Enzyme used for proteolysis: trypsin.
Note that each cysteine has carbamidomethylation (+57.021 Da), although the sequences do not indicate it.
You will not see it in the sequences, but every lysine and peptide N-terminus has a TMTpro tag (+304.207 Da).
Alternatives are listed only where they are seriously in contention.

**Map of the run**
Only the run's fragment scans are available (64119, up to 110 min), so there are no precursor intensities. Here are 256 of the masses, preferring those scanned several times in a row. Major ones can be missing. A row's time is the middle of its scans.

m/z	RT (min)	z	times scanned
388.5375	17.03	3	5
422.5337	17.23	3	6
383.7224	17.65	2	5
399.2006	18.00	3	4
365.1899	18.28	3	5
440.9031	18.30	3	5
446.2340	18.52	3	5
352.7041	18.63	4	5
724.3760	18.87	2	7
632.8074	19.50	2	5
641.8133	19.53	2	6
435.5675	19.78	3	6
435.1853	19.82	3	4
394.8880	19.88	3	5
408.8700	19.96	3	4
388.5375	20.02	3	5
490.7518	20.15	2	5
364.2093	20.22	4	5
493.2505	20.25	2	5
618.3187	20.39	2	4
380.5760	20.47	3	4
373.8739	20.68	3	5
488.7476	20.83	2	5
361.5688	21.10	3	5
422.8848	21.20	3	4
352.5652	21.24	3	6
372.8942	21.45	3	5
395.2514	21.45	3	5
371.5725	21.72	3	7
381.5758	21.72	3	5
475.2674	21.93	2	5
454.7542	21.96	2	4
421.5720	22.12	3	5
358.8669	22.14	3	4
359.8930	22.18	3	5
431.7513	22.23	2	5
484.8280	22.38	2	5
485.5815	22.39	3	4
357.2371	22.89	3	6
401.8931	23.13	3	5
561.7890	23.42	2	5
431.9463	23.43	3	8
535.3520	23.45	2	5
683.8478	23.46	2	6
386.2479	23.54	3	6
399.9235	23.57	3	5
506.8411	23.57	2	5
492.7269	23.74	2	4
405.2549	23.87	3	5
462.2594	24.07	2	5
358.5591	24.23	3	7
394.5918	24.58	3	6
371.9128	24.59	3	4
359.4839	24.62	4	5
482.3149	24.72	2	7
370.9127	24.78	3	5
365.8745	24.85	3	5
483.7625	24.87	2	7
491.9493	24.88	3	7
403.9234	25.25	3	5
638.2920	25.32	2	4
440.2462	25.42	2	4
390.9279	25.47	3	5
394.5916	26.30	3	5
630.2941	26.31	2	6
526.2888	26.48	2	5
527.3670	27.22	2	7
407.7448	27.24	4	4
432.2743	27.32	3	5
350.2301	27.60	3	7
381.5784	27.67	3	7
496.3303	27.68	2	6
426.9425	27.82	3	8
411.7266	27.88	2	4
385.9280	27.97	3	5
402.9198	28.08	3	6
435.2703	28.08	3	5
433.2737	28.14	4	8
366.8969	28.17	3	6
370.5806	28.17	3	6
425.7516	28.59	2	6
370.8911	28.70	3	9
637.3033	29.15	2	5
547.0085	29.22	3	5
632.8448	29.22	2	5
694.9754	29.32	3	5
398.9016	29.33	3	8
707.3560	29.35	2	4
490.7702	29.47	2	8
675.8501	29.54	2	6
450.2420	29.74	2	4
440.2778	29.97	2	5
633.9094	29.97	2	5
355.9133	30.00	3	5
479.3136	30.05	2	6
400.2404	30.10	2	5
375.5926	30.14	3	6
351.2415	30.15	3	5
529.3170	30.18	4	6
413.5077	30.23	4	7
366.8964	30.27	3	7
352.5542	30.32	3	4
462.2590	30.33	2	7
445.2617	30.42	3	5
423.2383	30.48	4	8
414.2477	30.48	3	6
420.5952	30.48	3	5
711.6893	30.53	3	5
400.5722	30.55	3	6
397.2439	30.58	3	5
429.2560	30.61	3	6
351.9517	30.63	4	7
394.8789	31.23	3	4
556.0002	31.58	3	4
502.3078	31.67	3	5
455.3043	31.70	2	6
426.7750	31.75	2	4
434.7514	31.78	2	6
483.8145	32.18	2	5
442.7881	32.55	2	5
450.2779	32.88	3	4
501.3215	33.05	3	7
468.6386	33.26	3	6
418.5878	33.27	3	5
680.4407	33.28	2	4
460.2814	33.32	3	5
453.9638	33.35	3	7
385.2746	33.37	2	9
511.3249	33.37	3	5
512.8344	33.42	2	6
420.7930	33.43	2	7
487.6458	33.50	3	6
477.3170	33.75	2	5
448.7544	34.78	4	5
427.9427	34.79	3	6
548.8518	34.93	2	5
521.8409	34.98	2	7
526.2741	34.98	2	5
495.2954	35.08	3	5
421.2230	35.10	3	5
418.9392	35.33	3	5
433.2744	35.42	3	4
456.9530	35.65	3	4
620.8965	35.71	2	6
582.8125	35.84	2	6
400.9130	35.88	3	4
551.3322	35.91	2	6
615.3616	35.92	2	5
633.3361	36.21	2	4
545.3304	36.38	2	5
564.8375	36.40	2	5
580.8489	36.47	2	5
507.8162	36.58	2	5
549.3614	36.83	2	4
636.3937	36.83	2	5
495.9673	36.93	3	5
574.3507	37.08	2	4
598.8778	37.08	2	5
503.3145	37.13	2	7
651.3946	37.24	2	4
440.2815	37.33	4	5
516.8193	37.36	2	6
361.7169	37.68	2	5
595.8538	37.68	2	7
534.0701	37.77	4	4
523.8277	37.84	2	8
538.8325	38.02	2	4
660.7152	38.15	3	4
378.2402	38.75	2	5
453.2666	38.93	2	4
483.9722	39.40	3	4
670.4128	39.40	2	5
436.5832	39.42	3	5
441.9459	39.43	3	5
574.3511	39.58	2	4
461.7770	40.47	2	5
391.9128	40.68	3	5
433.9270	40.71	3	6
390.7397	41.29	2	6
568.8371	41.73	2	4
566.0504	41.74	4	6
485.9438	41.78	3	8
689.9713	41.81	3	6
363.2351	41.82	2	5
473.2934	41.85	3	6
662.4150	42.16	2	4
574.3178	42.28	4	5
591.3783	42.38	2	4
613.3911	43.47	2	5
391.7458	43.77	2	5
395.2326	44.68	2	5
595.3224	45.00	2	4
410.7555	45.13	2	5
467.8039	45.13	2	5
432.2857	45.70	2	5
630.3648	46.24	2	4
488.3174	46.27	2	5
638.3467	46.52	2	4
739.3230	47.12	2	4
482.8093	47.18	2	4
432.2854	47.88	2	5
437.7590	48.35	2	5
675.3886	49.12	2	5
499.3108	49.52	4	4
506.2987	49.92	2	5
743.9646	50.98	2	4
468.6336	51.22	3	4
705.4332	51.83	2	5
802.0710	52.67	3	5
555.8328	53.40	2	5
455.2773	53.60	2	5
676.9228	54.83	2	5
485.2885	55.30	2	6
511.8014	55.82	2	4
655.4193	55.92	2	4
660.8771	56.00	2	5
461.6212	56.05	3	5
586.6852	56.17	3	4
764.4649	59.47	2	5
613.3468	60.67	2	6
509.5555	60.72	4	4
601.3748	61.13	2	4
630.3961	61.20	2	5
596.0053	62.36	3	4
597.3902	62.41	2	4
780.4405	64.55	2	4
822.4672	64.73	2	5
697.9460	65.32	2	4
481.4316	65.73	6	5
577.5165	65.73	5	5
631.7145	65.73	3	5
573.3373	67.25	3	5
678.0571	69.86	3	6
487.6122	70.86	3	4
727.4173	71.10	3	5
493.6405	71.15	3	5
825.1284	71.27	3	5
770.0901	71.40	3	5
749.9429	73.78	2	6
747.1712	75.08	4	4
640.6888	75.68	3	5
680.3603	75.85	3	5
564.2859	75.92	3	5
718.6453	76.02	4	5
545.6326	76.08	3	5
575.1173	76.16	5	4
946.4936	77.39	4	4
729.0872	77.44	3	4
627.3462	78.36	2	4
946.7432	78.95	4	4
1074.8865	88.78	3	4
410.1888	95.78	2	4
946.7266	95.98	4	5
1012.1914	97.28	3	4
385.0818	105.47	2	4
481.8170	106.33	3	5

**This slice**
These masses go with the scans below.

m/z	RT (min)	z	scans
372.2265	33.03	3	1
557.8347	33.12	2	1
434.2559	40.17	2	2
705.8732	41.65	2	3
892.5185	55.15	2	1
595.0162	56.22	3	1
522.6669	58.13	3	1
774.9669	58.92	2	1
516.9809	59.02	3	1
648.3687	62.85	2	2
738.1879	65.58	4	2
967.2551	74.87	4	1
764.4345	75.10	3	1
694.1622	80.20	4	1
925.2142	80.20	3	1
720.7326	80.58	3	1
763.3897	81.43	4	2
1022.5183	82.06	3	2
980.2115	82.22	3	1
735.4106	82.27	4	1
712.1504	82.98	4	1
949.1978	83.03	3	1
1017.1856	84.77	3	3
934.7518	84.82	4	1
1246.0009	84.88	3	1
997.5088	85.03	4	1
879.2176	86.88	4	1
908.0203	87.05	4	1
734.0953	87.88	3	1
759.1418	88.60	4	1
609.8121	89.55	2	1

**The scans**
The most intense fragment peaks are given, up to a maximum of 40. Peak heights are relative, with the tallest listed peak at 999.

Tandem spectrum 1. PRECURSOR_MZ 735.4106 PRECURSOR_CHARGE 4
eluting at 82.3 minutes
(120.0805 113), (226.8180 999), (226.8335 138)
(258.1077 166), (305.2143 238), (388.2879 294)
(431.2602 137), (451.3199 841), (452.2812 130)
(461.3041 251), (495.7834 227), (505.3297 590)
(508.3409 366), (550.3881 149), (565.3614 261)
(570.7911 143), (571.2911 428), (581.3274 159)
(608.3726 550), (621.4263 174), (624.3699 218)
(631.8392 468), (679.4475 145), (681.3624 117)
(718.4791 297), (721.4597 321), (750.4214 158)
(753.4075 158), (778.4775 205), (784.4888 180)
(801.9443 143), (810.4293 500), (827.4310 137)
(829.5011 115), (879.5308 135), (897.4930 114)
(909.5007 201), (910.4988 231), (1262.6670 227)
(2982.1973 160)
Marked peaks:
y1 +K: 451.3199
y2 +G: 508.3409
y3 +L: 621.4263
y4 +Y: 784.4888
y8: 1262.6670
y8(2+): 631.8392
y11(2+) +IQV: 801.9443
b2 +GV: 461.3041
b3 +F: 608.3726
b4 +I: 721.4597
b5 +G: 778.4775
b6 +T: 879.5308
immonium F: 120.0805
cleaved tag: 305.2143
Call: GVFIGTESQIIQVPDHEYLGK
Probability correct: 0.99

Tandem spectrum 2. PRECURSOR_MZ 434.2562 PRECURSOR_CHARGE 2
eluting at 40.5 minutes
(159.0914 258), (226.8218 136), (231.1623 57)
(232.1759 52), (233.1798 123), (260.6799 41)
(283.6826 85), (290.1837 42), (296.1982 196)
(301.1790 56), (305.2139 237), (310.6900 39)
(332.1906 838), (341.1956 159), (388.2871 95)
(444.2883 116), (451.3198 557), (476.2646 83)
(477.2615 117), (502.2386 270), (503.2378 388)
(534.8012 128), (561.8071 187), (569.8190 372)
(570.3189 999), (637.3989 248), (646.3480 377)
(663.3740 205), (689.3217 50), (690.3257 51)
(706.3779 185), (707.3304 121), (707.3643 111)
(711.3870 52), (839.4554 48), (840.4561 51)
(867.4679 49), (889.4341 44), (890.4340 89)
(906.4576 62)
Marked peaks: none made
Call: not identified

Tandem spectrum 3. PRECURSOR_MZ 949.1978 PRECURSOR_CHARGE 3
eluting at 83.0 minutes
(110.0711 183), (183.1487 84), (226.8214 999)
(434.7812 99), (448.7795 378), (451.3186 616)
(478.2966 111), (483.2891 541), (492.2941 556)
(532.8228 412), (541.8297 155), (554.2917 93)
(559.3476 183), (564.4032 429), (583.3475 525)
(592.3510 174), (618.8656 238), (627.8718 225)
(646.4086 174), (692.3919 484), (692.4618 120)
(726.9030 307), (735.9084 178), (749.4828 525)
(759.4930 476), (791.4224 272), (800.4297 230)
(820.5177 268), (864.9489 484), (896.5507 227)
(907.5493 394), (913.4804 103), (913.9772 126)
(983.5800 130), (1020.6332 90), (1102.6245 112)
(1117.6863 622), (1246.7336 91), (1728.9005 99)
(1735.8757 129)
Marked peaks:
y1 +K: 451.3186
y2 +I: 564.4032
y3 +Q: 692.4618
y4 +G: 749.4828
y5 +A: 820.5177
y6 +S: 907.5493
y7 +L: 1020.6332
y8 +P: 1117.6863
y8(2+): 559.3476
y9 +E: 1246.7336
b3 +LDL: 646.4086
b4 +L: 759.4930
b5 +H: 896.5507
b5(2+): 448.7795
b6 +S: 983.5800
b6(2+): 492.2941
b7(2+) +V: 541.8297
b8(2+) +T: 592.3510
b9(2+) +A: 627.8718
b10(2+) +E: 692.3919
b11(2+) +S: 735.9084
b12(2+) +E: 800.4297
b13 +E: 1728.9005
b13(2+): 864.9489
b14(2+) +P: 913.4804
b6-H2O(2+): 483.2891
b7-H2O(2+): 532.8228
b8-H2O(2+): 583.3475
b9-H2O(2+): 618.8656
b11-H2O(2+): 726.9030
b12-H2O(2+): 791.4224
internal-PLSAGQ: 554.2917
immonium H: 110.0711
b14(2+) 13C: 913.9772
Call: LDLLHSVTAESEEPLSAGQIK
Probability correct: 0.99

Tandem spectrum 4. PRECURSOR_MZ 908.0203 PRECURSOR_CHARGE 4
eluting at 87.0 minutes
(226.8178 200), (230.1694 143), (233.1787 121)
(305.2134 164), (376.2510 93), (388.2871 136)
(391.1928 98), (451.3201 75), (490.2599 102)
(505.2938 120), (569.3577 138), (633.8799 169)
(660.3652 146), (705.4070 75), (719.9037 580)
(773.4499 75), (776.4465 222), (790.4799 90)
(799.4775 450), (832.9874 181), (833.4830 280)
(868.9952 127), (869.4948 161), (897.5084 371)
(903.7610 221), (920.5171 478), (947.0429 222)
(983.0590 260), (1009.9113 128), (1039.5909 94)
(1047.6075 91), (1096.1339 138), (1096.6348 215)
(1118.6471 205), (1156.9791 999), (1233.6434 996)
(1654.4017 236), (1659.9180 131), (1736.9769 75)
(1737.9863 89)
Marked peaks:
y3 +SER: 391.1928
y4 +V: 490.2599
y6 +GI: 660.3652
y7 +L: 773.4499
y8 +F: 920.5171
y11 +PTD: 1233.6434
y12(2+) +K: 833.4830
y13 +A: 1736.9769
y13(2+): 868.9952
y15(2+) +EV: 983.0590
y16(2+) +L: 1039.5909
y17(2+) +I: 1096.1339
b1 +A: 376.2510
b2 +E: 505.2938
b4 +SL: 705.4070
b5(2+) +K: 569.3577
b6(2+) +E: 633.8799
b8(2+) +GD: 719.9037
b9(2+) +I: 776.4465
b10(2+) +L: 832.9874
b11(2+) +E: 897.5084
b12(2+) +V: 947.0429
b14(3+) +AK: 799.4775
parent-NH3(4+): 903.7610
cleaved tag: 305.2134
y13(2+) 13C: 869.4948
y17(2+) 13C: 1096.6348
y13 13C: 1737.9863
Call: AESLKEGDILEVAKPTDFLGIVSER
Probability correct: 0.99

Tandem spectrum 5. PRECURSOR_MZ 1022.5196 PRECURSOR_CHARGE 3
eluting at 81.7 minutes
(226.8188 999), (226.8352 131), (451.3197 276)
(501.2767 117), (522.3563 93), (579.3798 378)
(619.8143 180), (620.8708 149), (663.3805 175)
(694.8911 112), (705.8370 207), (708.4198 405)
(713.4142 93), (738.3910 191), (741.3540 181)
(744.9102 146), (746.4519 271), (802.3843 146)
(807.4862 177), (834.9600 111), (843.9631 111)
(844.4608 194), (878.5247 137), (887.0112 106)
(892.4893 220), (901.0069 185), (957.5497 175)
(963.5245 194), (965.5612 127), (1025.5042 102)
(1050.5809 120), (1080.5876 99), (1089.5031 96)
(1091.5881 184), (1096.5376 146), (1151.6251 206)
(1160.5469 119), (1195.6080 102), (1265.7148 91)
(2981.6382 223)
Marked peaks:
y4: 501.2767
y7 +GPM(ox): 802.3843
y10 +ATD: 1089.5031
y11 +A: 1160.5469
b3 +NMI: 663.3805
b6 +TGA: 892.4893
b7 +A: 963.5245
b8 +Q: 1091.5881
y7-CH4SO: 738.3910
y10-CH4SO: 1025.5042
y11-CH4SO: 1096.5376
y12-CH4SO: 1195.6080
Call: NMITGAAQM(ox)DGAILVVAATDGPM(ox)PQTR
Probability correct: 0.90
Looks chimeric with: RLGDLPGNLM(ox)TPTILADSAVEGAK (3+), giving y1 451.3197, y2 522.3563, y3 579.3798, y4 708.4198, b4 746.4519, y5 807.4862, y6 878.5247, y7 965.5612, y8 1080.5876, y9 1151.6251

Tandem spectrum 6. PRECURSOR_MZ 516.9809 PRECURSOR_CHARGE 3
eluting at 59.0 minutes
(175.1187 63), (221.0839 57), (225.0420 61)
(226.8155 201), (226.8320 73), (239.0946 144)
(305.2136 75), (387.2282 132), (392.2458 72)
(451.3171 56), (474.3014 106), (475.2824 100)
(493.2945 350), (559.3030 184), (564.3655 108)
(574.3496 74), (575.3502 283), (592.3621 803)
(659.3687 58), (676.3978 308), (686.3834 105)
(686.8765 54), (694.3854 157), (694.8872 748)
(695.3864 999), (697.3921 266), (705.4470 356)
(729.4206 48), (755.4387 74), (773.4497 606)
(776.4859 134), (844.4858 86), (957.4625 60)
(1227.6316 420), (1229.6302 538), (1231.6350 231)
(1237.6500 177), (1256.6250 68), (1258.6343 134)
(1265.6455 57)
Marked peaks:
y1 +R: 175.1187
y4 +VVT: 474.3014
y5 +T: 575.3502
y6 +T: 676.3978
y7 +P: 773.4497
y7(2+): 387.2282
y8 +A: 844.4858
b1 +S: 392.2458
b2 +T: 493.2945
b3 +V: 592.3621
b4 +L: 705.4470
b5 +A: 776.4859
y6-NH3: 659.3687
y7-H2O: 755.4387
b2-H2O: 475.2824
b3-H2O: 574.3496
a3: 564.3655
cleaved tag: 305.2136
Call: STVLAPTTVVTR
Probability correct: 0.99

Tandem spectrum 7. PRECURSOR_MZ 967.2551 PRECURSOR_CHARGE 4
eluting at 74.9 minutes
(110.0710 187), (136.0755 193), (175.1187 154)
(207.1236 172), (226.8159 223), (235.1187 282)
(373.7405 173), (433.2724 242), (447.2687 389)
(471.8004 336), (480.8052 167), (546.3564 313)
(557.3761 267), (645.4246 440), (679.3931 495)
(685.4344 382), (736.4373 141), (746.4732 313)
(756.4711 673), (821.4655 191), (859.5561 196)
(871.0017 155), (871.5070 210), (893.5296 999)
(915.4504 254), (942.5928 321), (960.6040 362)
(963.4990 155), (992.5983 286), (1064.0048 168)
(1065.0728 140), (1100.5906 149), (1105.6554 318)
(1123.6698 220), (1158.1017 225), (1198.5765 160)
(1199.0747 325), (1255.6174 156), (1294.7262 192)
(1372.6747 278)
Marked peaks:
y1 +R: 175.1187
y5: 557.3761
y6 +Q: 685.4344
y7 +A: 756.4711
y8 +H: 893.5296
y8(2+): 447.2687
y9 +V: 992.5983
y12 +SSQ: 1294.7262
y23(2+): 1198.5765
b1 +Q: 433.2724
b2 +I: 546.3564
b3 +V: 645.4246
b4 +T: 746.4732
b5 +L: 859.5561
b6 +T: 960.6040
b7 +Y: 1123.6698
b9(2+) +PH: 679.3931
b12(2+) +IGN: 821.4655
b13(2+) +V: 871.0017
b6-H2O: 942.5928
b7-H2O: 1105.6554
internal-PH-CO: 207.1236
internal-PH: 235.1187
immonium H: 110.0710
immonium Y: 136.0755
b13(2+) 13C: 871.5070
y23(2+) 13C: 1199.0747
Call: QIVTLTYPHIGNVGTNDADEESSQVHAQGLVIR
Probability correct: 0.99

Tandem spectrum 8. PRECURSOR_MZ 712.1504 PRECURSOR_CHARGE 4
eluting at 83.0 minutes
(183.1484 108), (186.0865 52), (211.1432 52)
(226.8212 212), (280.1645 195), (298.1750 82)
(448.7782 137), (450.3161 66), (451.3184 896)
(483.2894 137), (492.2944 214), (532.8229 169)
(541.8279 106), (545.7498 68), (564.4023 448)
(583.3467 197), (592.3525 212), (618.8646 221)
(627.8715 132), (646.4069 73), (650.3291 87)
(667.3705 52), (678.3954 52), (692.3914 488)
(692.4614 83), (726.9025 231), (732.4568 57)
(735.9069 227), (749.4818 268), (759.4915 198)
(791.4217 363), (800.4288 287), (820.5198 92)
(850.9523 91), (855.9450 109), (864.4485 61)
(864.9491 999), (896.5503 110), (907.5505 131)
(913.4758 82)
The same neutral mass as scan 3, at another charge and at about the same time. Recurring here: that scan's b13(2+), b14(2+), y1, y2, y3, y4, y5 and y6.
Marked peaks:
y1 +K: 451.3184
y2 +I: 564.4023
y3 +Q: 692.4614
y4 +G: 749.4818
y5 +A: 820.5198
y6 +S: 907.5505
b3 +LDL: 646.4069
b4 +L: 759.4915
b5 +H: 896.5503
b5(2+): 448.7782
b6(2+) +S: 492.2944
b7(2+) +V: 541.8279
b8(2+) +T: 592.3525
b9(2+) +A: 627.8715
b10(2+) +E: 692.3914
b11(2+) +S: 735.9069
b12(2+) +E: 800.4288
b13(2+) +E: 864.9491
b14(2+) +P: 913.4758
y4-NH3: 732.4568
b6-H2O(2+): 483.2894
b7-H2O(2+): 532.8229
b8-H2O(2+): 583.3467
b9-H2O(2+): 618.8646
b11-H2O(2+): 726.9025
b12-H2O(2+): 791.4217
b13-H2O(2+): 855.9450
internal-PL-CO: 183.1484
internal-GQ: 186.0865
internal-PL: 211.1432
internal-PLS-H2O: 280.1645
internal-PLS: 298.1750
Call: LDLLHSVTAESEEPLSAGQIK
Probability correct: 0.99

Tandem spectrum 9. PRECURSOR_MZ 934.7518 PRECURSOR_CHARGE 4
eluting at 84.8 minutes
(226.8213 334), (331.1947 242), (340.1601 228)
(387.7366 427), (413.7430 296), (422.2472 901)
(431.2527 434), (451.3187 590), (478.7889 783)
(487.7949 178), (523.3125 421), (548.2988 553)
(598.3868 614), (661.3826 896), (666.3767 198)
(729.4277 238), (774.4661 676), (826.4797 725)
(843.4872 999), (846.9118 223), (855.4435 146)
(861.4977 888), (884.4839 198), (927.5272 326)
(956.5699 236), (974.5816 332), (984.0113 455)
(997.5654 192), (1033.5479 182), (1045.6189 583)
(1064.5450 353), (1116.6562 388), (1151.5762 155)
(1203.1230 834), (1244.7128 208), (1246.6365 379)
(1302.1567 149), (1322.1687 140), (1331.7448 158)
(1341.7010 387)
Marked peaks:
y1 +K: 451.3187
y2 +F: 598.3868
y3 +M: 729.4277
y4 +P: 826.4797
y4(2+): 413.7430
y5 +T: 927.5272
y9: 1341.7010
y12(2+) +RPN(deam): 855.4435
y15(2+) +TGV: 984.0113
y16(2+) +V: 1033.5479
y19(2+) +PNQ: 1203.1230
y20(2+) +S: 1246.6365
b2 +NE: 548.2988
b3 +L: 661.3826
b4 +L: 774.4661
b5 +S: 861.4977
b6 +L: 974.5816
b7 +A: 1045.6189
b8 +A: 1116.6562
b9 +Q: 1244.7128
b10 +S: 1331.7448
y21-NH3(2+): 1302.1567
b5-H2O: 843.4872
b6-H2O: 956.5699
internal-PNQ: 340.1601
Call: NELLSLAAQSPNQVTGVRPN(deam)GLEDTPMFK
Probability correct: 0.95

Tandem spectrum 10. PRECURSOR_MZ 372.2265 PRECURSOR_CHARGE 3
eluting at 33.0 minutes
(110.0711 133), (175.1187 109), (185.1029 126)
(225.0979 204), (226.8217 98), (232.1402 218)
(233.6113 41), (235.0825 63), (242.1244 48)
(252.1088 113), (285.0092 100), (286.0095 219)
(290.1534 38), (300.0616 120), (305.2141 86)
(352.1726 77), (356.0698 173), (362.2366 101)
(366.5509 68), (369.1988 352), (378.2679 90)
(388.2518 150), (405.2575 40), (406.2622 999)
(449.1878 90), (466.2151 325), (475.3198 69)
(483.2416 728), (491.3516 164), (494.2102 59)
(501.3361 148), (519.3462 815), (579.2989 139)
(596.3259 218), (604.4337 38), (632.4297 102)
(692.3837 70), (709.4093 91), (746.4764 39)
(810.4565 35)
Marked peaks:
y1 +R: 175.1187
y2 +G: 232.1402
y3 +H: 369.1988
y3(2+): 185.1029
y4 +N: 483.2416
y4(2+): 242.1244
y5 +I: 596.3259
y6 +L: 709.4093
b1 +T: 406.2622
b2 +L: 519.3462
b3 +I: 632.4297
b4 +N: 746.4764
y3-NH3: 352.1726
y4-NH3: 466.2151
y4-NH3(2+): 233.6113
y5-NH3: 579.2989
y5-NH3(2+): 290.1534
y6-NH3: 692.3837
b2-H2O: 501.3361
a1: 378.2679
a2: 491.3516
a3: 604.4337
parent-NH3(3+): 366.5509
internal-NH: 252.1088
immonium H: 110.0711
cleaved tag: 305.2141
Call: TLINHGR
Probability correct: 0.99

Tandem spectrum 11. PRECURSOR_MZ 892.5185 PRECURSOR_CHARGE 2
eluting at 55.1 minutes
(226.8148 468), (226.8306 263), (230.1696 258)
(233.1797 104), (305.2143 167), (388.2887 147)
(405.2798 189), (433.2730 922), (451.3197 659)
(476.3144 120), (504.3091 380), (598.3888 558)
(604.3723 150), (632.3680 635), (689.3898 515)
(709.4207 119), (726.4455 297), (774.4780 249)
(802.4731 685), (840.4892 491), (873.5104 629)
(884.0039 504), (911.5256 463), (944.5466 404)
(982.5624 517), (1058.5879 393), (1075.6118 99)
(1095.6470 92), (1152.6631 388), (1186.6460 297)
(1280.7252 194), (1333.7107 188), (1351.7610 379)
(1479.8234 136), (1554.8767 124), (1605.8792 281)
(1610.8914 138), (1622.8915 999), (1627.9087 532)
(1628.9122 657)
Marked peaks:
y1 +K: 451.3197
y2 +F: 598.3888
y3 +Q: 726.4455
y4 +N: 840.4892
y5 +A: 911.5256
y6 +A: 982.5624
y7 +L: 1095.6470
y8 +G: 1152.6631
y9 +Q: 1280.7252
y10 +A: 1351.7610
b1 +Q: 433.2730
b2 +A: 504.3091
b3 +Q: 632.3680
b4 +G: 689.3898
b5 +L: 802.4731
b6 +A: 873.5104
b7 +A: 944.5466
b8 +N: 1058.5879
b9 +Q: 1186.6460
b10 +F: 1333.7107
y3-NH3: 709.4207
a1: 405.2798
a2: 476.3144
a3: 604.3723
a5: 774.4780
parent-NH3(2+): 884.0039
cleaved tag: 305.2143
Call: QAQGLAANQFK
Probability correct: 0.99

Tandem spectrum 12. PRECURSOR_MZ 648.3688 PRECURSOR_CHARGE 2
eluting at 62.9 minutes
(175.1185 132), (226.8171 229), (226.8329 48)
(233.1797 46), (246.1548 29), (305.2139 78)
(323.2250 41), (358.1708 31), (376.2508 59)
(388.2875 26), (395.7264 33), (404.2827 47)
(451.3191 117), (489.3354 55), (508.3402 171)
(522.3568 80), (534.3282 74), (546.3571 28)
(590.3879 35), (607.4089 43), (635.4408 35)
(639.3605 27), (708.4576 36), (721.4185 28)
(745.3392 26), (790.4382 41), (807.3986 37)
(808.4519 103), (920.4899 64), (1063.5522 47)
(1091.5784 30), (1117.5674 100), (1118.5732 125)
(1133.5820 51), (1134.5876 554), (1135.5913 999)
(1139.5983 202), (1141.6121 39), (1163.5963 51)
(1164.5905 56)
Marked peaks:
y1 +R: 175.1185
y7: 807.3986
y8 +L: 920.4899
b1 +A: 376.2508
b2 +L: 489.3354
b3 +T: 590.3879
b4 +M: 721.4185
b5 +S: 808.4519
y3-NH3: 358.1708
b5-H2O: 790.4382
parent-H2O(2+): 639.3605
cleaved tag: 305.2139
Call: ALTMSLAER
Probability correct: 0.99

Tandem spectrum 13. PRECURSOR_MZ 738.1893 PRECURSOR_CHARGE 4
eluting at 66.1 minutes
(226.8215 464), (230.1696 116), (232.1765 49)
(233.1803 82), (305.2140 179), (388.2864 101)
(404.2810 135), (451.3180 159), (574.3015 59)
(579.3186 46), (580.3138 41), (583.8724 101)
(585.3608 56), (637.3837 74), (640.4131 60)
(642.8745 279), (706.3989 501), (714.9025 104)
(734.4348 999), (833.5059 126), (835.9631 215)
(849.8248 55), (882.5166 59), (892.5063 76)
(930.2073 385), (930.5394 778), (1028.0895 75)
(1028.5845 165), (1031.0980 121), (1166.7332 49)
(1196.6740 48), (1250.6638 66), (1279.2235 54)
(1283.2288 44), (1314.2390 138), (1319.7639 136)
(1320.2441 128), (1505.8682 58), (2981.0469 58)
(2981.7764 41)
Marked peaks:
y1 +K: 451.3180
y3 +GE: 637.3837
y4 +P: 734.4348
y5 +K: 1166.7332
y5(2+): 583.8724
y6(2+) +I: 640.4131
y10(2+): 833.5059
b1 +V: 404.2810
b5(2+): 585.3608
b6(2+) +N(deam): 642.8745
b8(2+) +GS: 714.9025
b10(2+) +IE: 835.9631
b11(2+) +I: 892.5063
cleaved tag: 305.2140
Call: VGKFEN(deam)GSIEIKPGEK
Probability correct: 0.99

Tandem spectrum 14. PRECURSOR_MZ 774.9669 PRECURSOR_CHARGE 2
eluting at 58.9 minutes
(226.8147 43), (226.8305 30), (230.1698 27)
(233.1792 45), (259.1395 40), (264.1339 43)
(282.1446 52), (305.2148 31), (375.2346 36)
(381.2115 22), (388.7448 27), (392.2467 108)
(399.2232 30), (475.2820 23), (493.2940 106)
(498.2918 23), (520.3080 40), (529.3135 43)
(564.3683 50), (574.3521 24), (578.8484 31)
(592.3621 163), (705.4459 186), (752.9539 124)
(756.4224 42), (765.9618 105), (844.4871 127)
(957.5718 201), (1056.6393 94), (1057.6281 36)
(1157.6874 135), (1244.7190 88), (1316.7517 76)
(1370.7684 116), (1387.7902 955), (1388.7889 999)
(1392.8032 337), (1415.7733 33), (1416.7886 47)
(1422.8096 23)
The same neutral mass as scan 6, in a different charge state and at about the same time. The peaks in common include scan 6's b1, b2, b3, b4 and y8.
Marked peaks:
y3 +VTR: 375.2346
y8: 844.4871
y9 +L: 957.5718
y10 +V: 1056.6393
y11 +T: 1157.6874
b1 +S: 392.2467
b2 +T: 493.2940
b3 +V: 592.3621
b4 +L: 705.4459
y2-NH3: 259.1395
y7-NH3: 756.4224
y10-NH3(2+): 520.3080
b2-H2O: 475.2820
b3-H2O: 574.3521
b8-H2O: 1057.6281
a3: 564.3683
parent-H2O(2+): 765.9618
internal-PTTV: 399.2232
internal-PTTVV: 498.2918
cleaved tag: 305.2148
Call: STVLAPTTVVTR
Probability correct: 0.90

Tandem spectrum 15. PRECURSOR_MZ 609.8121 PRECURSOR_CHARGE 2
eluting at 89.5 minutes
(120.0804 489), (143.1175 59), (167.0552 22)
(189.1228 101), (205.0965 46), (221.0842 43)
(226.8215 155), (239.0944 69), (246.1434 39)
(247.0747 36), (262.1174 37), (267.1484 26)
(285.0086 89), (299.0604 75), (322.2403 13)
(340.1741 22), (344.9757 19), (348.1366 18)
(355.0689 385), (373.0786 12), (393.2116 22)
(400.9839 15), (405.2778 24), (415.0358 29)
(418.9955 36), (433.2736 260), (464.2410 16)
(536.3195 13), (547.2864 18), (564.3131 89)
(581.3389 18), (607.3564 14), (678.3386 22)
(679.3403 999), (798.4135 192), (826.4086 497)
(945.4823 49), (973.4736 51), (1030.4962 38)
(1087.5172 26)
Marked peaks:
y2 +GL: 189.1228
y3 +G: 246.1434
y4 +F: 393.2116
b1 +Q: 433.2736
b2 +M: 564.3131
b3 +D: 679.3403
b4 +F: 826.4086
b5 +F: 973.4736
b6 +G: 1030.4962
b7 +G: 1087.5172
b2-NH3: 547.2864
a1: 405.2778
a2: 536.3195
a4: 798.4135
a5: 945.4823
internal-FG: 205.0965
internal-MD: 247.0747
internal-FGG: 262.1174
immonium F: 120.0804
Call: QMDFFGGL
Probability correct: 0.99

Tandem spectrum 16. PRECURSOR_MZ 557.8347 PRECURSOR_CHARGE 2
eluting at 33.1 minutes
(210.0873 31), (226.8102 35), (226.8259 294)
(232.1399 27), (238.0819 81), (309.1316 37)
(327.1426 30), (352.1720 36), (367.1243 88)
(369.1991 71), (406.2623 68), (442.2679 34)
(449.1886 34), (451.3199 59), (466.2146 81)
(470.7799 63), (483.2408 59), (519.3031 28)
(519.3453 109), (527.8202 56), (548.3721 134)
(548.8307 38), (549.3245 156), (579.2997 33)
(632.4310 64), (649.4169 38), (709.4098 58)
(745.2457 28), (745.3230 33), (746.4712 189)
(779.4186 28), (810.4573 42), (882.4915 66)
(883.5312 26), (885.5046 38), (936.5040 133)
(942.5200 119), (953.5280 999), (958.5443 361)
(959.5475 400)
The same neutral mass as scan 10, at another charge and at about the same time. Recurring here: scan 10's b1, b2, b3, b4, y2, y3, y4 and y6.
Marked peaks:
y2 +GR: 232.1399
y3 +H: 369.1991
y4 +N: 483.2408
y6 +LI: 709.4098
b1 +T: 406.2623
b2 +L: 519.3453
b3 +I: 632.4310
b4 +N: 746.4712
b5 +H: 883.5312
b5(2+): 442.2679
b6(2+) +G: 470.7799
y3-NH3: 352.1720
y4-NH3: 466.2146
y5-NH3: 579.2997
parent-H2O(2+): 548.8307
parent-NH3(2+): 549.3245
internal-NHG: 309.1316
Call: TLINHGR
Probability correct: 0.99

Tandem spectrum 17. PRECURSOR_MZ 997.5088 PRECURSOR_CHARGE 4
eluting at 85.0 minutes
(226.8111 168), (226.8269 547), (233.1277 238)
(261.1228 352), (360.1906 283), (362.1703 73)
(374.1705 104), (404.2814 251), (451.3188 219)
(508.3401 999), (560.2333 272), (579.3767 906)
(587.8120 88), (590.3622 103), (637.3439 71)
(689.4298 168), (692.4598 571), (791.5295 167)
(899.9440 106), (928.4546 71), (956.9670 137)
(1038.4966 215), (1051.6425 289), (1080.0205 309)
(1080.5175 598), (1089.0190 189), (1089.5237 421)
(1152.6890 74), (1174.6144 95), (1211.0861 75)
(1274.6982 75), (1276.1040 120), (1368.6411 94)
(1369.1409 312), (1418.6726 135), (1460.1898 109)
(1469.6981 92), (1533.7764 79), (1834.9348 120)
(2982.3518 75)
Marked peaks:
y1 +K: 451.3188
y2 +G: 508.3401
y3 +A: 579.3767
y4 +I: 692.4598
y5 +V: 791.5295
y7 +PY: 1051.6425
y8 +T: 1152.6890
b1 +V: 404.2814
b2 +W: 590.3622
b3 +V: 689.4298
b7: 1174.6144
b10 +VME: 1533.7764
b12(2+) +HQ: 899.9440
b13(2+) +G: 928.4546
b14(2+) +G: 956.9670
b15(2+) +Y: 1038.4966
b16(2+) +T: 1089.0190
b18(2+) +PF: 1211.0861
b21(2+) +EAD: 1368.6411
b16-H2O(2+): 1080.0205
b16-NH3(2+): 1080.5175
b23-NH3(2+): 1460.1898
internal-PY-CO: 233.1277
internal-PY: 261.1228
internal-PYV: 360.1906
internal-YTP: 362.1703
internal-PFE: 374.1705
internal-PFEAD: 560.2333
b16(2+) 13C: 1089.5237
Call: VWVNNQEVMEHQGGYTPFEADVTPYVIAGK
Probability correct: 0.99

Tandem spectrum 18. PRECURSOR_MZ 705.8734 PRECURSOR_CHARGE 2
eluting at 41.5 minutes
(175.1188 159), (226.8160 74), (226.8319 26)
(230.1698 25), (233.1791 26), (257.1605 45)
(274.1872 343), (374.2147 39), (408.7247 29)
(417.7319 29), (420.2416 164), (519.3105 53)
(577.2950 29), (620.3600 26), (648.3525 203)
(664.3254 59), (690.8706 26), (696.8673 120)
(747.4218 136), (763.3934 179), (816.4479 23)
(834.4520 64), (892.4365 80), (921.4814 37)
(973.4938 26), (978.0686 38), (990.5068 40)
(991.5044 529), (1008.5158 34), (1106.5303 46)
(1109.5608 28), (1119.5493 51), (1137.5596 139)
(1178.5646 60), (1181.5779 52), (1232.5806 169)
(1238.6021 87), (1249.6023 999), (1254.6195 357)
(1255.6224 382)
Marked peaks:
y1 +R: 175.1188
y2 +V: 274.1872
y5 +SSE: 577.2950
y6 +S: 664.3254
y7 +V: 763.3934
y8 +E: 892.4365
y9 +V: 991.5044
b1 +D: 420.2416
b2 +V: 519.3105
b3 +E: 648.3525
b4 +V: 747.4218
b5 +S: 834.4520
b6 +S: 921.4814
b7 +S: 1008.5158
b8 +E: 1137.5596
y2-NH3: 257.1605
y9-H2O: 973.4938
b5-H2O: 816.4479
b7-H2O: 990.5068
b8-H2O: 1119.5493
a3: 620.3600
a8: 1109.5608
parent-H2O(2+): 696.8673
Call: DVEVSSSEVR
Probability correct: 0.99

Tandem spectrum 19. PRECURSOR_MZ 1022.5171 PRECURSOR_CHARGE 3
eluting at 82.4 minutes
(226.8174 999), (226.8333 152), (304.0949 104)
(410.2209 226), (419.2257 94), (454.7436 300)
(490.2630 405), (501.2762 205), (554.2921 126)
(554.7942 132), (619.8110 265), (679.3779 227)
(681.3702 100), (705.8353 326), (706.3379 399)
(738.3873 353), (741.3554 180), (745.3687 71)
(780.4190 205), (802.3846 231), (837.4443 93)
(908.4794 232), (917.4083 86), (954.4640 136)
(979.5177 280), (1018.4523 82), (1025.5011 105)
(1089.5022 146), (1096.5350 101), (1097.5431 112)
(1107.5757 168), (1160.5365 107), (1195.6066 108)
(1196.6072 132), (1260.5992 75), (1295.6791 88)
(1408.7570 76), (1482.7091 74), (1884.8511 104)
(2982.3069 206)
Same precursor as scan 5. A modification may sit on another residue here, which would move the fragments between the two sites. The peaks in common include that scan's y4, y7, y10 and y11.
Marked peaks:
y4: 501.2762
y6 +PM(ox): 745.3687
y7 +G: 802.3846
y8 +D: 917.4083
y9 +T: 1018.4523
y10 +A: 1089.5022
y11 +A: 1160.5365
b3 +NM(ox)I: 679.3779
b4 +T: 780.4190
b5 +G: 837.4443
b6 +A: 908.4794
b7 +A: 979.5177
b8 +Q: 1107.5757
y6-CH4SO: 681.3702
y7-CH4SO: 738.3873
y9-CH4SO: 954.4640
y10-CH4SO: 1025.5011
y11-CH4SO: 1096.5350
y12-CH4SO: 1195.6066
internal-MDG: 304.0949
y11-CH4SO 13C: 1097.5431
y12-CH4SO 13C: 1196.6072
Call: NM(ox)ITGAAQMDGAILVVAATDGPM(ox)PQTR
Probability correct: 0.99

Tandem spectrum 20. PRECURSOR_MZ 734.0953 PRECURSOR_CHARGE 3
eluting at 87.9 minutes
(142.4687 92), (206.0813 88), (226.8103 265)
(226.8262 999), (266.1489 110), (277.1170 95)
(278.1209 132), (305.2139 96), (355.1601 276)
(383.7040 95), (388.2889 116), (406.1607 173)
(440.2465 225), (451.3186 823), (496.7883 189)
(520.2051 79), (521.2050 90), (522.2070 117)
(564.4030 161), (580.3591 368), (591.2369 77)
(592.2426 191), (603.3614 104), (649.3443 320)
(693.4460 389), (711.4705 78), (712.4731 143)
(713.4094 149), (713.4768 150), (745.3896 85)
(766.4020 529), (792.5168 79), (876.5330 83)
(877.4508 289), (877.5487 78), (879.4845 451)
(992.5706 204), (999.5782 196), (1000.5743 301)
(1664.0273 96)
Marked peaks:
y1 +K: 451.3186
y2 +E: 580.3591
y3 +I: 693.4460
y4 +V: 792.5168
b5: 766.4020
b6 +L: 879.4845
b7 +L: 992.5706
y5-NH3: 876.5330
cleaved tag: 305.2139
Call: AFGADLLISDTVIEK
Probability correct: 0.99

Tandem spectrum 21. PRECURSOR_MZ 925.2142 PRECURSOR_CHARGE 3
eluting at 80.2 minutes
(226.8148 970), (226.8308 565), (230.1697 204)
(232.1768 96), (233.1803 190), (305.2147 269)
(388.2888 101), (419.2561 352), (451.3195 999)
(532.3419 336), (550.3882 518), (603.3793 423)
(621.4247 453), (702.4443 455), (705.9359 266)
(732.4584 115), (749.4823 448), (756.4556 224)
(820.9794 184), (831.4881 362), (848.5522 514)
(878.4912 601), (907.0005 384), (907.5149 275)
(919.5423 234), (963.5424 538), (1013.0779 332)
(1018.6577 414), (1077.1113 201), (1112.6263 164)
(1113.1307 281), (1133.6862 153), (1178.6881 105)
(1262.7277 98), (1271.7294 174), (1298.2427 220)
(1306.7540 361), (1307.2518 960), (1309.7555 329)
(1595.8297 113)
Marked peaks:
y1 +K: 451.3195
y2 +V: 550.3882
y3 +A: 621.4247
y4 +Q: 749.4823
y5 +V: 848.5522
y7 +GI: 1018.6577
y8 +D: 1133.6862
y9 +E: 1262.7277
b1 +N: 419.2561
b2 +L: 532.3419
b3 +A: 603.3793
b4 +V: 702.4443
b5 +E: 831.4881
b7(2+) +FK: 705.9359
b8(2+) +T: 756.4556
b9(2+) +E: 820.9794
b10(2+) +D: 878.4912
b11(2+) +G: 907.0005
b12(2+) +I: 963.5424
b13(2+) +V: 1013.0779
b14(2+) +Q: 1077.1113
b15(2+) +A: 1112.6263
y4-NH3: 732.4584
y15-NH3(2+): 1113.1307
parent-NH3(3+): 919.5423
cleaved tag: 305.2147
Call: NLAVEFKTEDGIVQAVK
Probability correct: 0.99

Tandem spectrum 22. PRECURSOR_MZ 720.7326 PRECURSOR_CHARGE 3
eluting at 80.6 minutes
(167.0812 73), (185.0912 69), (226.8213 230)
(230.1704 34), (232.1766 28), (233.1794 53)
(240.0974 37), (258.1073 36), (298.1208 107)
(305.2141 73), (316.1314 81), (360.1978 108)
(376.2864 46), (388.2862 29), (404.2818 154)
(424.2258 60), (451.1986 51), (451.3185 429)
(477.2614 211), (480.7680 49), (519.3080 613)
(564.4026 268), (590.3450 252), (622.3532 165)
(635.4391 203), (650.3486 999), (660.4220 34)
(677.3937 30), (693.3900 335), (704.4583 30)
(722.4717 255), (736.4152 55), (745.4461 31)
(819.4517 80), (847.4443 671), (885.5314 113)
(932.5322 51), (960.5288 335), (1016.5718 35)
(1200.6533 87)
Marked peaks:
y1 +K: 451.3185
y2 +L: 564.4026
y3 +A: 635.4391
y4 +S: 722.4717
y5 +Y: 885.5314
y6 +M: 1016.5718
y8 +PS: 1200.6533
b2 +GD: 477.2614
b3 +I: 590.3450
b5 +EQ: 847.4443
b6 +I: 960.5288
y4-H2O: 704.4583
a5: 819.4517
a6: 932.5322
internal-PS-H2O: 167.0812
internal-PS: 185.0912
internal-EQ-H2O: 240.0974
internal-EQ: 258.1073
internal-PSM-H2O: 298.1208
internal-PSM: 316.1314
cleaved tag: 305.2141
Call: GDIEQIPSMYSALK
Probability correct: 0.99

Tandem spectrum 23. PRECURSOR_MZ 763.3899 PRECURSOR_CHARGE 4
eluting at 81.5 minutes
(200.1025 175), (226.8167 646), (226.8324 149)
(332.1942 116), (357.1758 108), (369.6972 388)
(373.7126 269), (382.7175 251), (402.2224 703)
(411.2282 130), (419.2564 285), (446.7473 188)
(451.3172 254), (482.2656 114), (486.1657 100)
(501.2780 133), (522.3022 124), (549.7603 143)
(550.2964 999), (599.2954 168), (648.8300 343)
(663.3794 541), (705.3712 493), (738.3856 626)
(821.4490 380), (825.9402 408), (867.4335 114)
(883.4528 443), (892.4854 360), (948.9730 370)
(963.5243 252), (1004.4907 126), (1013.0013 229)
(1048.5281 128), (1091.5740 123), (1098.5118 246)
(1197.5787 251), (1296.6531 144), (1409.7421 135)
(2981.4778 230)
Marked peaks:
y4: 501.2780
b1 +N: 419.2564
b2 +M: 550.2964
b3 +I: 663.3794
b5 +TG: 821.4490
b6 +A: 892.4854
b7 +A: 963.5243
b8 +Q: 1091.5740
y7-CH4SO: 738.3856
a2: 522.3022
internal-GAA: 200.1025
internal-DGAI: 357.1758
Call: NMITGAAQMDGAILVVAATDGPM(ox)PQTR at M+1
Probability correct: 0.70
Other possibilities: NMITGAAQM(ox)DGAILVVAATDGPMPQTR at M+1 (prob. 0.20)

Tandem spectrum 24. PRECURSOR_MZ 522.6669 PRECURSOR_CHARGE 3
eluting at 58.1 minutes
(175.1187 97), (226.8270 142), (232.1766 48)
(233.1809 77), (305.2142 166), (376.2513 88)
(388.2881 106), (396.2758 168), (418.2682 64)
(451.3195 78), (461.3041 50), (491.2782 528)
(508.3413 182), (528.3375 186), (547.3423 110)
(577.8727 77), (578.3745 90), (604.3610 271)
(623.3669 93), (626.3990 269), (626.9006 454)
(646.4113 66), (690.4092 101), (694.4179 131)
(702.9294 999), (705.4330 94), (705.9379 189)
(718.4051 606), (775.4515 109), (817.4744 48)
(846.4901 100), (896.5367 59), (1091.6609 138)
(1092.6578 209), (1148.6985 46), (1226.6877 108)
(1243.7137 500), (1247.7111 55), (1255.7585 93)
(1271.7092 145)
Marked peaks:
y1 +R: 175.1187
y4(2+) +AIK: 396.2758
y7 +Q(deam)VE: 1148.6985
b2 +LQ(deam): 547.3423
b3 +V: 646.4113
b4 +E: 775.4515
b5 +A: 846.4901
cleaved tag: 305.2142
Call: LQ(deam)VEAIKR
Probability correct: 0.85

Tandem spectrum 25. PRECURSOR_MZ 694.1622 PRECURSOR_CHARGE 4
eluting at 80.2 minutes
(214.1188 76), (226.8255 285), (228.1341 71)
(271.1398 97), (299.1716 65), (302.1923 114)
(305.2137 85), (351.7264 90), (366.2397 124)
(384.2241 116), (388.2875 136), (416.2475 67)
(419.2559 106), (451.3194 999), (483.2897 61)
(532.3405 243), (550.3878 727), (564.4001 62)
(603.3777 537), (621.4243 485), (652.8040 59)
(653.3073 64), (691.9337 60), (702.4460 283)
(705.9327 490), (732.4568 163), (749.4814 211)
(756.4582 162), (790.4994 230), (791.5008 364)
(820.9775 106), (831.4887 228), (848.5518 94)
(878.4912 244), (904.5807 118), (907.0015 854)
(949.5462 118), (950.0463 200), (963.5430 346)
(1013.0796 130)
Same neutral mass as scan 21, in a different charge state and at about the same time. Recurring here: that scan's b11(2+), b12(2+), b13(2+), y1, y2, y3, y4 and y5.
Marked peaks:
y1 +K: 451.3194
y2 +V: 550.3878
y3 +A: 621.4243
y4 +Q: 749.4814
y5 +V: 848.5518
b1 +N: 419.2559
b2 +L: 532.3405
b3 +A: 603.3777
b4 +V: 702.4460
b5 +E: 831.4887
b7(2+) +FK: 705.9327
b8(2+) +T: 756.4582
b9(2+) +E: 820.9775
b10(2+) +D: 878.4912
b11(2+) +G: 907.0015
b12(2+) +I: 963.5430
b13(2+) +V: 1013.0796
y4-NH3: 732.4568
internal-VQ: 228.1341
internal-VQA: 299.1716
cleaved tag: 305.2137
Call: NLAVEFKTEDGIVQAVK
Probability correct: 0.99

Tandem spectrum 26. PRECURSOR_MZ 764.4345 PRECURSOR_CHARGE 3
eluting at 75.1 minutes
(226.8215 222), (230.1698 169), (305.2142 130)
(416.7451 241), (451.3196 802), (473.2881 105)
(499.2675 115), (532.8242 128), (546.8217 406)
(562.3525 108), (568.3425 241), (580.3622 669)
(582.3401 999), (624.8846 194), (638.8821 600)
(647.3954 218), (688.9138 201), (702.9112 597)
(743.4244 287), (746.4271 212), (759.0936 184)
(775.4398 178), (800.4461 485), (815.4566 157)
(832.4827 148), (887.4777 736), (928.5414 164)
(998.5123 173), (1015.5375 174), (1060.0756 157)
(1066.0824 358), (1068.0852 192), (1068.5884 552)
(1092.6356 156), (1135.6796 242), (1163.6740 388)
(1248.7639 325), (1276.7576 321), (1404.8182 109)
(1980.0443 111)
Marked peaks:
y1 +K: 451.3196
y2 +E: 580.3622
y3 +Y: 743.4244
y4 +G: 800.4461
y5 +S: 887.4777
y6 +Q: 1015.5375
b4: 832.4827
b4(2+): 416.7451
b5(2+) +I: 473.2881
b6 +F: 1092.6356
b6(2+): 546.8217
b7 +A: 1163.6740
b7(2+): 582.3401
b8 +L: 1276.7576
b8(2+): 638.8821
b9 +Q: 1404.8182
b9(2+): 702.9112
b10(2+) +S: 746.4271
y2-H2O: 562.3525
y6-NH3: 998.5123
y6-H2O(2+): 499.2675
b4-NH3: 815.4566
b5-NH3: 928.5414
a7: 1135.6796
a8: 1248.7639
cleaved tag: 305.2142
Call: IREEIFALQSGYEK
Probability correct: 0.99

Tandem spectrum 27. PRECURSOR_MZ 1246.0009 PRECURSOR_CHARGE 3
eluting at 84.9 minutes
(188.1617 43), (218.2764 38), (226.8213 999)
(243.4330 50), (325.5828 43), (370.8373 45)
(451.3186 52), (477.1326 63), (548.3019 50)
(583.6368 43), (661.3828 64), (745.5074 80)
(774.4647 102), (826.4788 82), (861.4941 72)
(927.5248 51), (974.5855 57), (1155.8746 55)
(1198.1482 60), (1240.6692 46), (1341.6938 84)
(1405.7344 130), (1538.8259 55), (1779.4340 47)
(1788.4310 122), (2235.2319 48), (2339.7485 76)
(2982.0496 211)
Same neutral mass as scan 9, in a different charge state and at about the same time. Shared peaks include that scan's b3, b4, b5, b6, y1, y4, y5 and y9.
Marked peaks:
y1 +K: 451.3186
y4 +PMF: 826.4788
y5 +T: 927.5248
y9: 1341.6938
b2 +NE: 548.3019
b3 +L: 661.3828
b4 +L: 774.4647
b5 +S: 861.4941
b6 +L: 974.5855
b20(2+): 1198.1482
Call: NELLSLAAQSPNQVTGVRPN(deam)GLEDTPMFK
Probability correct: 0.80

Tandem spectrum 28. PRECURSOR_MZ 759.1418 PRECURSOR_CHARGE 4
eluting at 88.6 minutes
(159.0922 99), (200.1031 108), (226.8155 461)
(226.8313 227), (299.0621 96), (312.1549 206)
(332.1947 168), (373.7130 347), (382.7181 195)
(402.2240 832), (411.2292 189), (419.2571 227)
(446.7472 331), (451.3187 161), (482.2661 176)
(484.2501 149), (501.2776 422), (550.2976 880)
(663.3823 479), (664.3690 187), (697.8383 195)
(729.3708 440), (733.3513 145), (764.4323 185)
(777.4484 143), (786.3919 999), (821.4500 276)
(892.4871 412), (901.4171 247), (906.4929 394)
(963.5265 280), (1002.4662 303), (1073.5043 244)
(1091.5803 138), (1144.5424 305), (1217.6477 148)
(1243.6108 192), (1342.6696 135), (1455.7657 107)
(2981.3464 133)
Compared with scan 5, the neutral mass is about 32.00 Da lighter. The peaks in common include that scan's b3, b6, b7, b8 and y4.
Marked peaks:
y4: 501.2776
y6 +PM: 729.3708
y7 +G: 786.3919
y8 +D: 901.4171
y9 +T: 1002.4662
y10 +A: 1073.5043
y11 +A: 1144.5424
y12 +V: 1243.6108
y13 +V: 1342.6696
y14 +L: 1455.7657
b1 +N: 419.2571
b2 +M: 550.2976
b3 +I: 663.3823
b4 +T: 764.4323
b5 +G: 821.4500
b6 +A: 892.4871
b7 +A: 963.5265
b8 +Q: 1091.5803
y4-NH3: 484.2501
internal-AQ: 200.1031
Call: NMITGAAQMDGAILVVAATDGPMPQTR
Probability correct: 0.99

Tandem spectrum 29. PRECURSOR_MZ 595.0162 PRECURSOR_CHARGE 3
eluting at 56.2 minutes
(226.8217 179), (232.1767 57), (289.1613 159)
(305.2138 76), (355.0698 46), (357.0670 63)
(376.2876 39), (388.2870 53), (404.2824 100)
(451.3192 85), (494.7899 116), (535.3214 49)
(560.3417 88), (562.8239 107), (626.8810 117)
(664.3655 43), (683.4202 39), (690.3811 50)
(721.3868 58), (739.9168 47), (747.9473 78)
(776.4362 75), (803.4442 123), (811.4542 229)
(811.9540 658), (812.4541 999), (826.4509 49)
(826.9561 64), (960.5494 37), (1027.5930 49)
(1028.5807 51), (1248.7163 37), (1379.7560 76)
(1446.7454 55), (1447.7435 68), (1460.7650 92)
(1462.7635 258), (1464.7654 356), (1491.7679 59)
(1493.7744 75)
Marked peaks:
y2 +NR: 289.1613
y7(2+): 560.3417
y8 +E: 1248.7163
y9 +M: 1379.7560
y9(2+): 690.3811
b1 +V: 404.2824
b2 +M: 535.3214
b3 +E: 664.3655
b4 +G: 721.3868
b6(2+) +VK: 626.8810
b7(2+) +L: 683.4202
b8(2+) +E: 747.9473
a1: 376.2876
cleaved tag: 305.2138
Call: VMEGVKLENR
Probability correct: 0.99

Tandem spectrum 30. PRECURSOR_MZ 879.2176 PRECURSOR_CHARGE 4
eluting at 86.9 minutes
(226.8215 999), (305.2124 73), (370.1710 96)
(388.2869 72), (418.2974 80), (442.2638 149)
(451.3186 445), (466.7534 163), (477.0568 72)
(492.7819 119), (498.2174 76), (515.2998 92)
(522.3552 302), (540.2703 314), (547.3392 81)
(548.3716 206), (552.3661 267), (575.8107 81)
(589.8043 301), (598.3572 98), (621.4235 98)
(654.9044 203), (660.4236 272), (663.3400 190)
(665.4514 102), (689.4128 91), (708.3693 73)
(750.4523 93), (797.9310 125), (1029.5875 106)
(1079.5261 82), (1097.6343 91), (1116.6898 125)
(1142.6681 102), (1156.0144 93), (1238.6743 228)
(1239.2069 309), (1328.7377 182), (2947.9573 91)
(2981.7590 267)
Marked peaks:
y1 +K: 451.3186
y2 +A: 522.3552
y3 +V: 621.4235
y8: 1116.6898
b4: 689.4128
b8: 1079.5261
cleaved tag: 305.2124
Call: AALEGADM(ox)VFIAAGMGGGTGTGAAPVVAEVAK
Probability correct: 0.60

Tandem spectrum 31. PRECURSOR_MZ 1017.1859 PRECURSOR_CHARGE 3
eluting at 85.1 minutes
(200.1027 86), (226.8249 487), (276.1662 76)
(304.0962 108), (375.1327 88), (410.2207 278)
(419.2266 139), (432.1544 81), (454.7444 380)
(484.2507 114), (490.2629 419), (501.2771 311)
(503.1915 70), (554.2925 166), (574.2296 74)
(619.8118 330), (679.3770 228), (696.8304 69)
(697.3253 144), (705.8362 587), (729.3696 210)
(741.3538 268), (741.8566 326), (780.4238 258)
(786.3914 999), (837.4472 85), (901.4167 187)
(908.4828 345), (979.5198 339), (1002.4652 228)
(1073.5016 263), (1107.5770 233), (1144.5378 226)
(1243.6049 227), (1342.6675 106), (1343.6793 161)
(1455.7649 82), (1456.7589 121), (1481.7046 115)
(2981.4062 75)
Against scan 19, this peptide measures about 15.99 Da lighter. Recurring here: that scan's b3, b4, b5, b6, b7, b8 and y4. Moved by the same mass: that scan's y6 to 729.3696, y7 to 786.3914, y8 to 901.4167, y9 to 1002.4652, y10 to 1073.5016.
Marked peaks:
y2 +TR: 276.1662
y4 +PQ: 501.2771
y6 +PM: 729.3696
y7 +G: 786.3914
y8 +D: 901.4167
y9 +T: 1002.4652
y10 +A: 1073.5016
y11 +A: 1144.5378
y12 +V: 1243.6049
y13 +V: 1342.6675
y14 +L: 1455.7649
b3 +NM(ox)I: 679.3770
b4 +T: 780.4238
b5 +G: 837.4472
b6 +A: 908.4828
b7 +A: 979.5198
b8 +Q: 1107.5770
b12: 1481.7046
y4-NH3: 484.2507
internal-AQ: 200.1027
internal-MDG: 304.0962
internal-QMD: 375.1327
internal-QMDG: 432.1544
y13 13C: 1343.6793
y14 13C: 1456.7589
Call: NM(ox)ITGAAQMDGAILVVAATDGPMPQTR
Probability correct: 0.99

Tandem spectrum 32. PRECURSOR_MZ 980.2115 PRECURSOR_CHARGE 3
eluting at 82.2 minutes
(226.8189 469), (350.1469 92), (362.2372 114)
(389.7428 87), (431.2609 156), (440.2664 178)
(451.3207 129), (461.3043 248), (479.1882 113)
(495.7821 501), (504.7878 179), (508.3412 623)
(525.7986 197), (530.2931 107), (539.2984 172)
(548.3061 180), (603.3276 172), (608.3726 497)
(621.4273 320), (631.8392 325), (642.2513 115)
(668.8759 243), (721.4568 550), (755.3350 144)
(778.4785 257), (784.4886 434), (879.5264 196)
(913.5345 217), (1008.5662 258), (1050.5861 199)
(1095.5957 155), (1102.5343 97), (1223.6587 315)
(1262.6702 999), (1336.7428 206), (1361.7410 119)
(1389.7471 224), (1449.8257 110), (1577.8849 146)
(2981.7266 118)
Same neutral mass as scan 1, in a different charge state and at about the same time. Shared peaks include scan 1's b5, b6, y1, y2, y3, y4, y8 and y8(2+).
Marked peaks:
y1 +K: 451.3207
y2 +G: 508.3412
y3 +L: 621.4273
y4 +Y: 784.4886
y5 +E: 913.5345
y6 +H: 1050.5861
y6(2+): 525.7986
y8 +PD: 1262.6702
y8(2+): 631.8392
y9 +V: 1361.7410
b1 +G: 362.2372
b2 +V: 461.3043
b3 +F: 608.3726
b4 +I: 721.4568
b5 +G: 778.4785
b6 +T: 879.5264
b7 +E: 1008.5662
b8 +S: 1095.5957
b9 +Q: 1223.6587
b10 +I: 1336.7428
b11 +I: 1449.8257
b12 +Q: 1577.8849
internal-PDH: 350.1469
internal-PDHE: 479.1882
internal-PDHEY: 642.2513
internal-PDHEYL: 755.3350
Call: GVFIGTESQIIQVPDHEYLGK
Probability correct: 0.99

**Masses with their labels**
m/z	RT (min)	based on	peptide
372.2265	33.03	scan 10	TLINHGR
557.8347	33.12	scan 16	TLINHGR
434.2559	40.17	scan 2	no label
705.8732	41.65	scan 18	DVEVSSSEVR
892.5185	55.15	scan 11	QAQGLAANQFK
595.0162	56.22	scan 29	VMEGVKLENR
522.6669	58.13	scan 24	LQ(deam)VEAIKR
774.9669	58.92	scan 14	STVLAPTTVVTR
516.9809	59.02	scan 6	STVLAPTTVVTR
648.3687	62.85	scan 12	ALTMSLAER
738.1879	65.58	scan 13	VGKFEN(deam)GSIEIKPGEK
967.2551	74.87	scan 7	QIVTLTYPHIGNVGTNDADEESSQVHAQGLVIR
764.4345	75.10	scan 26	IREEIFALQSGYEK
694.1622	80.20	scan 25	NLAVEFKTEDGIVQAVK
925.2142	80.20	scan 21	NLAVEFKTEDGIVQAVK
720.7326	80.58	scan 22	GDIEQIPSMYSALK
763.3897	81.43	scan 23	NMITGAAQMDGAILVVAATDGPM(ox)PQTR at M+1 (site uncertain)
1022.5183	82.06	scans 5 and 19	NM(ox)ITGAAQMDGAILVVAATDGPM(ox)PQTR
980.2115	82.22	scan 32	GVFIGTESQIIQVPDHEYLGK
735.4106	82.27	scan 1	GVFIGTESQIIQVPDHEYLGK
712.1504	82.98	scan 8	LDLLHSVTAESEEPLSAGQIK
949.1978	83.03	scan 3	LDLLHSVTAESEEPLSAGQIK
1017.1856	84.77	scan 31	NM(ox)ITGAAQMDGAILVVAATDGPMPQTR
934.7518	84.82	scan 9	NELLSLAAQSPNQVTGVRPN(deam)GLEDTPMFK
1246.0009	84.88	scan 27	NELLSLAAQSPNQVTGVRPN(deam)GLEDTPMFK (uncertain)
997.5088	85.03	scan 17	VWVNNQEVMEHQGGYTPFEADVTPYVIAGK
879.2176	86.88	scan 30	AALEGADM(ox)VFIAAGMGGGTGTGAAPVVAEVAK (uncertain)
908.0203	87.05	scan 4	AESLKEGDILEVAKPTDFLGIVSER
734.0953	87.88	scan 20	AFGADLLISDTVIEK
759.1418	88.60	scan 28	NMITGAAQMDGAILVVAATDGPMPQTR
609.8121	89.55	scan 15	QMDFFGGL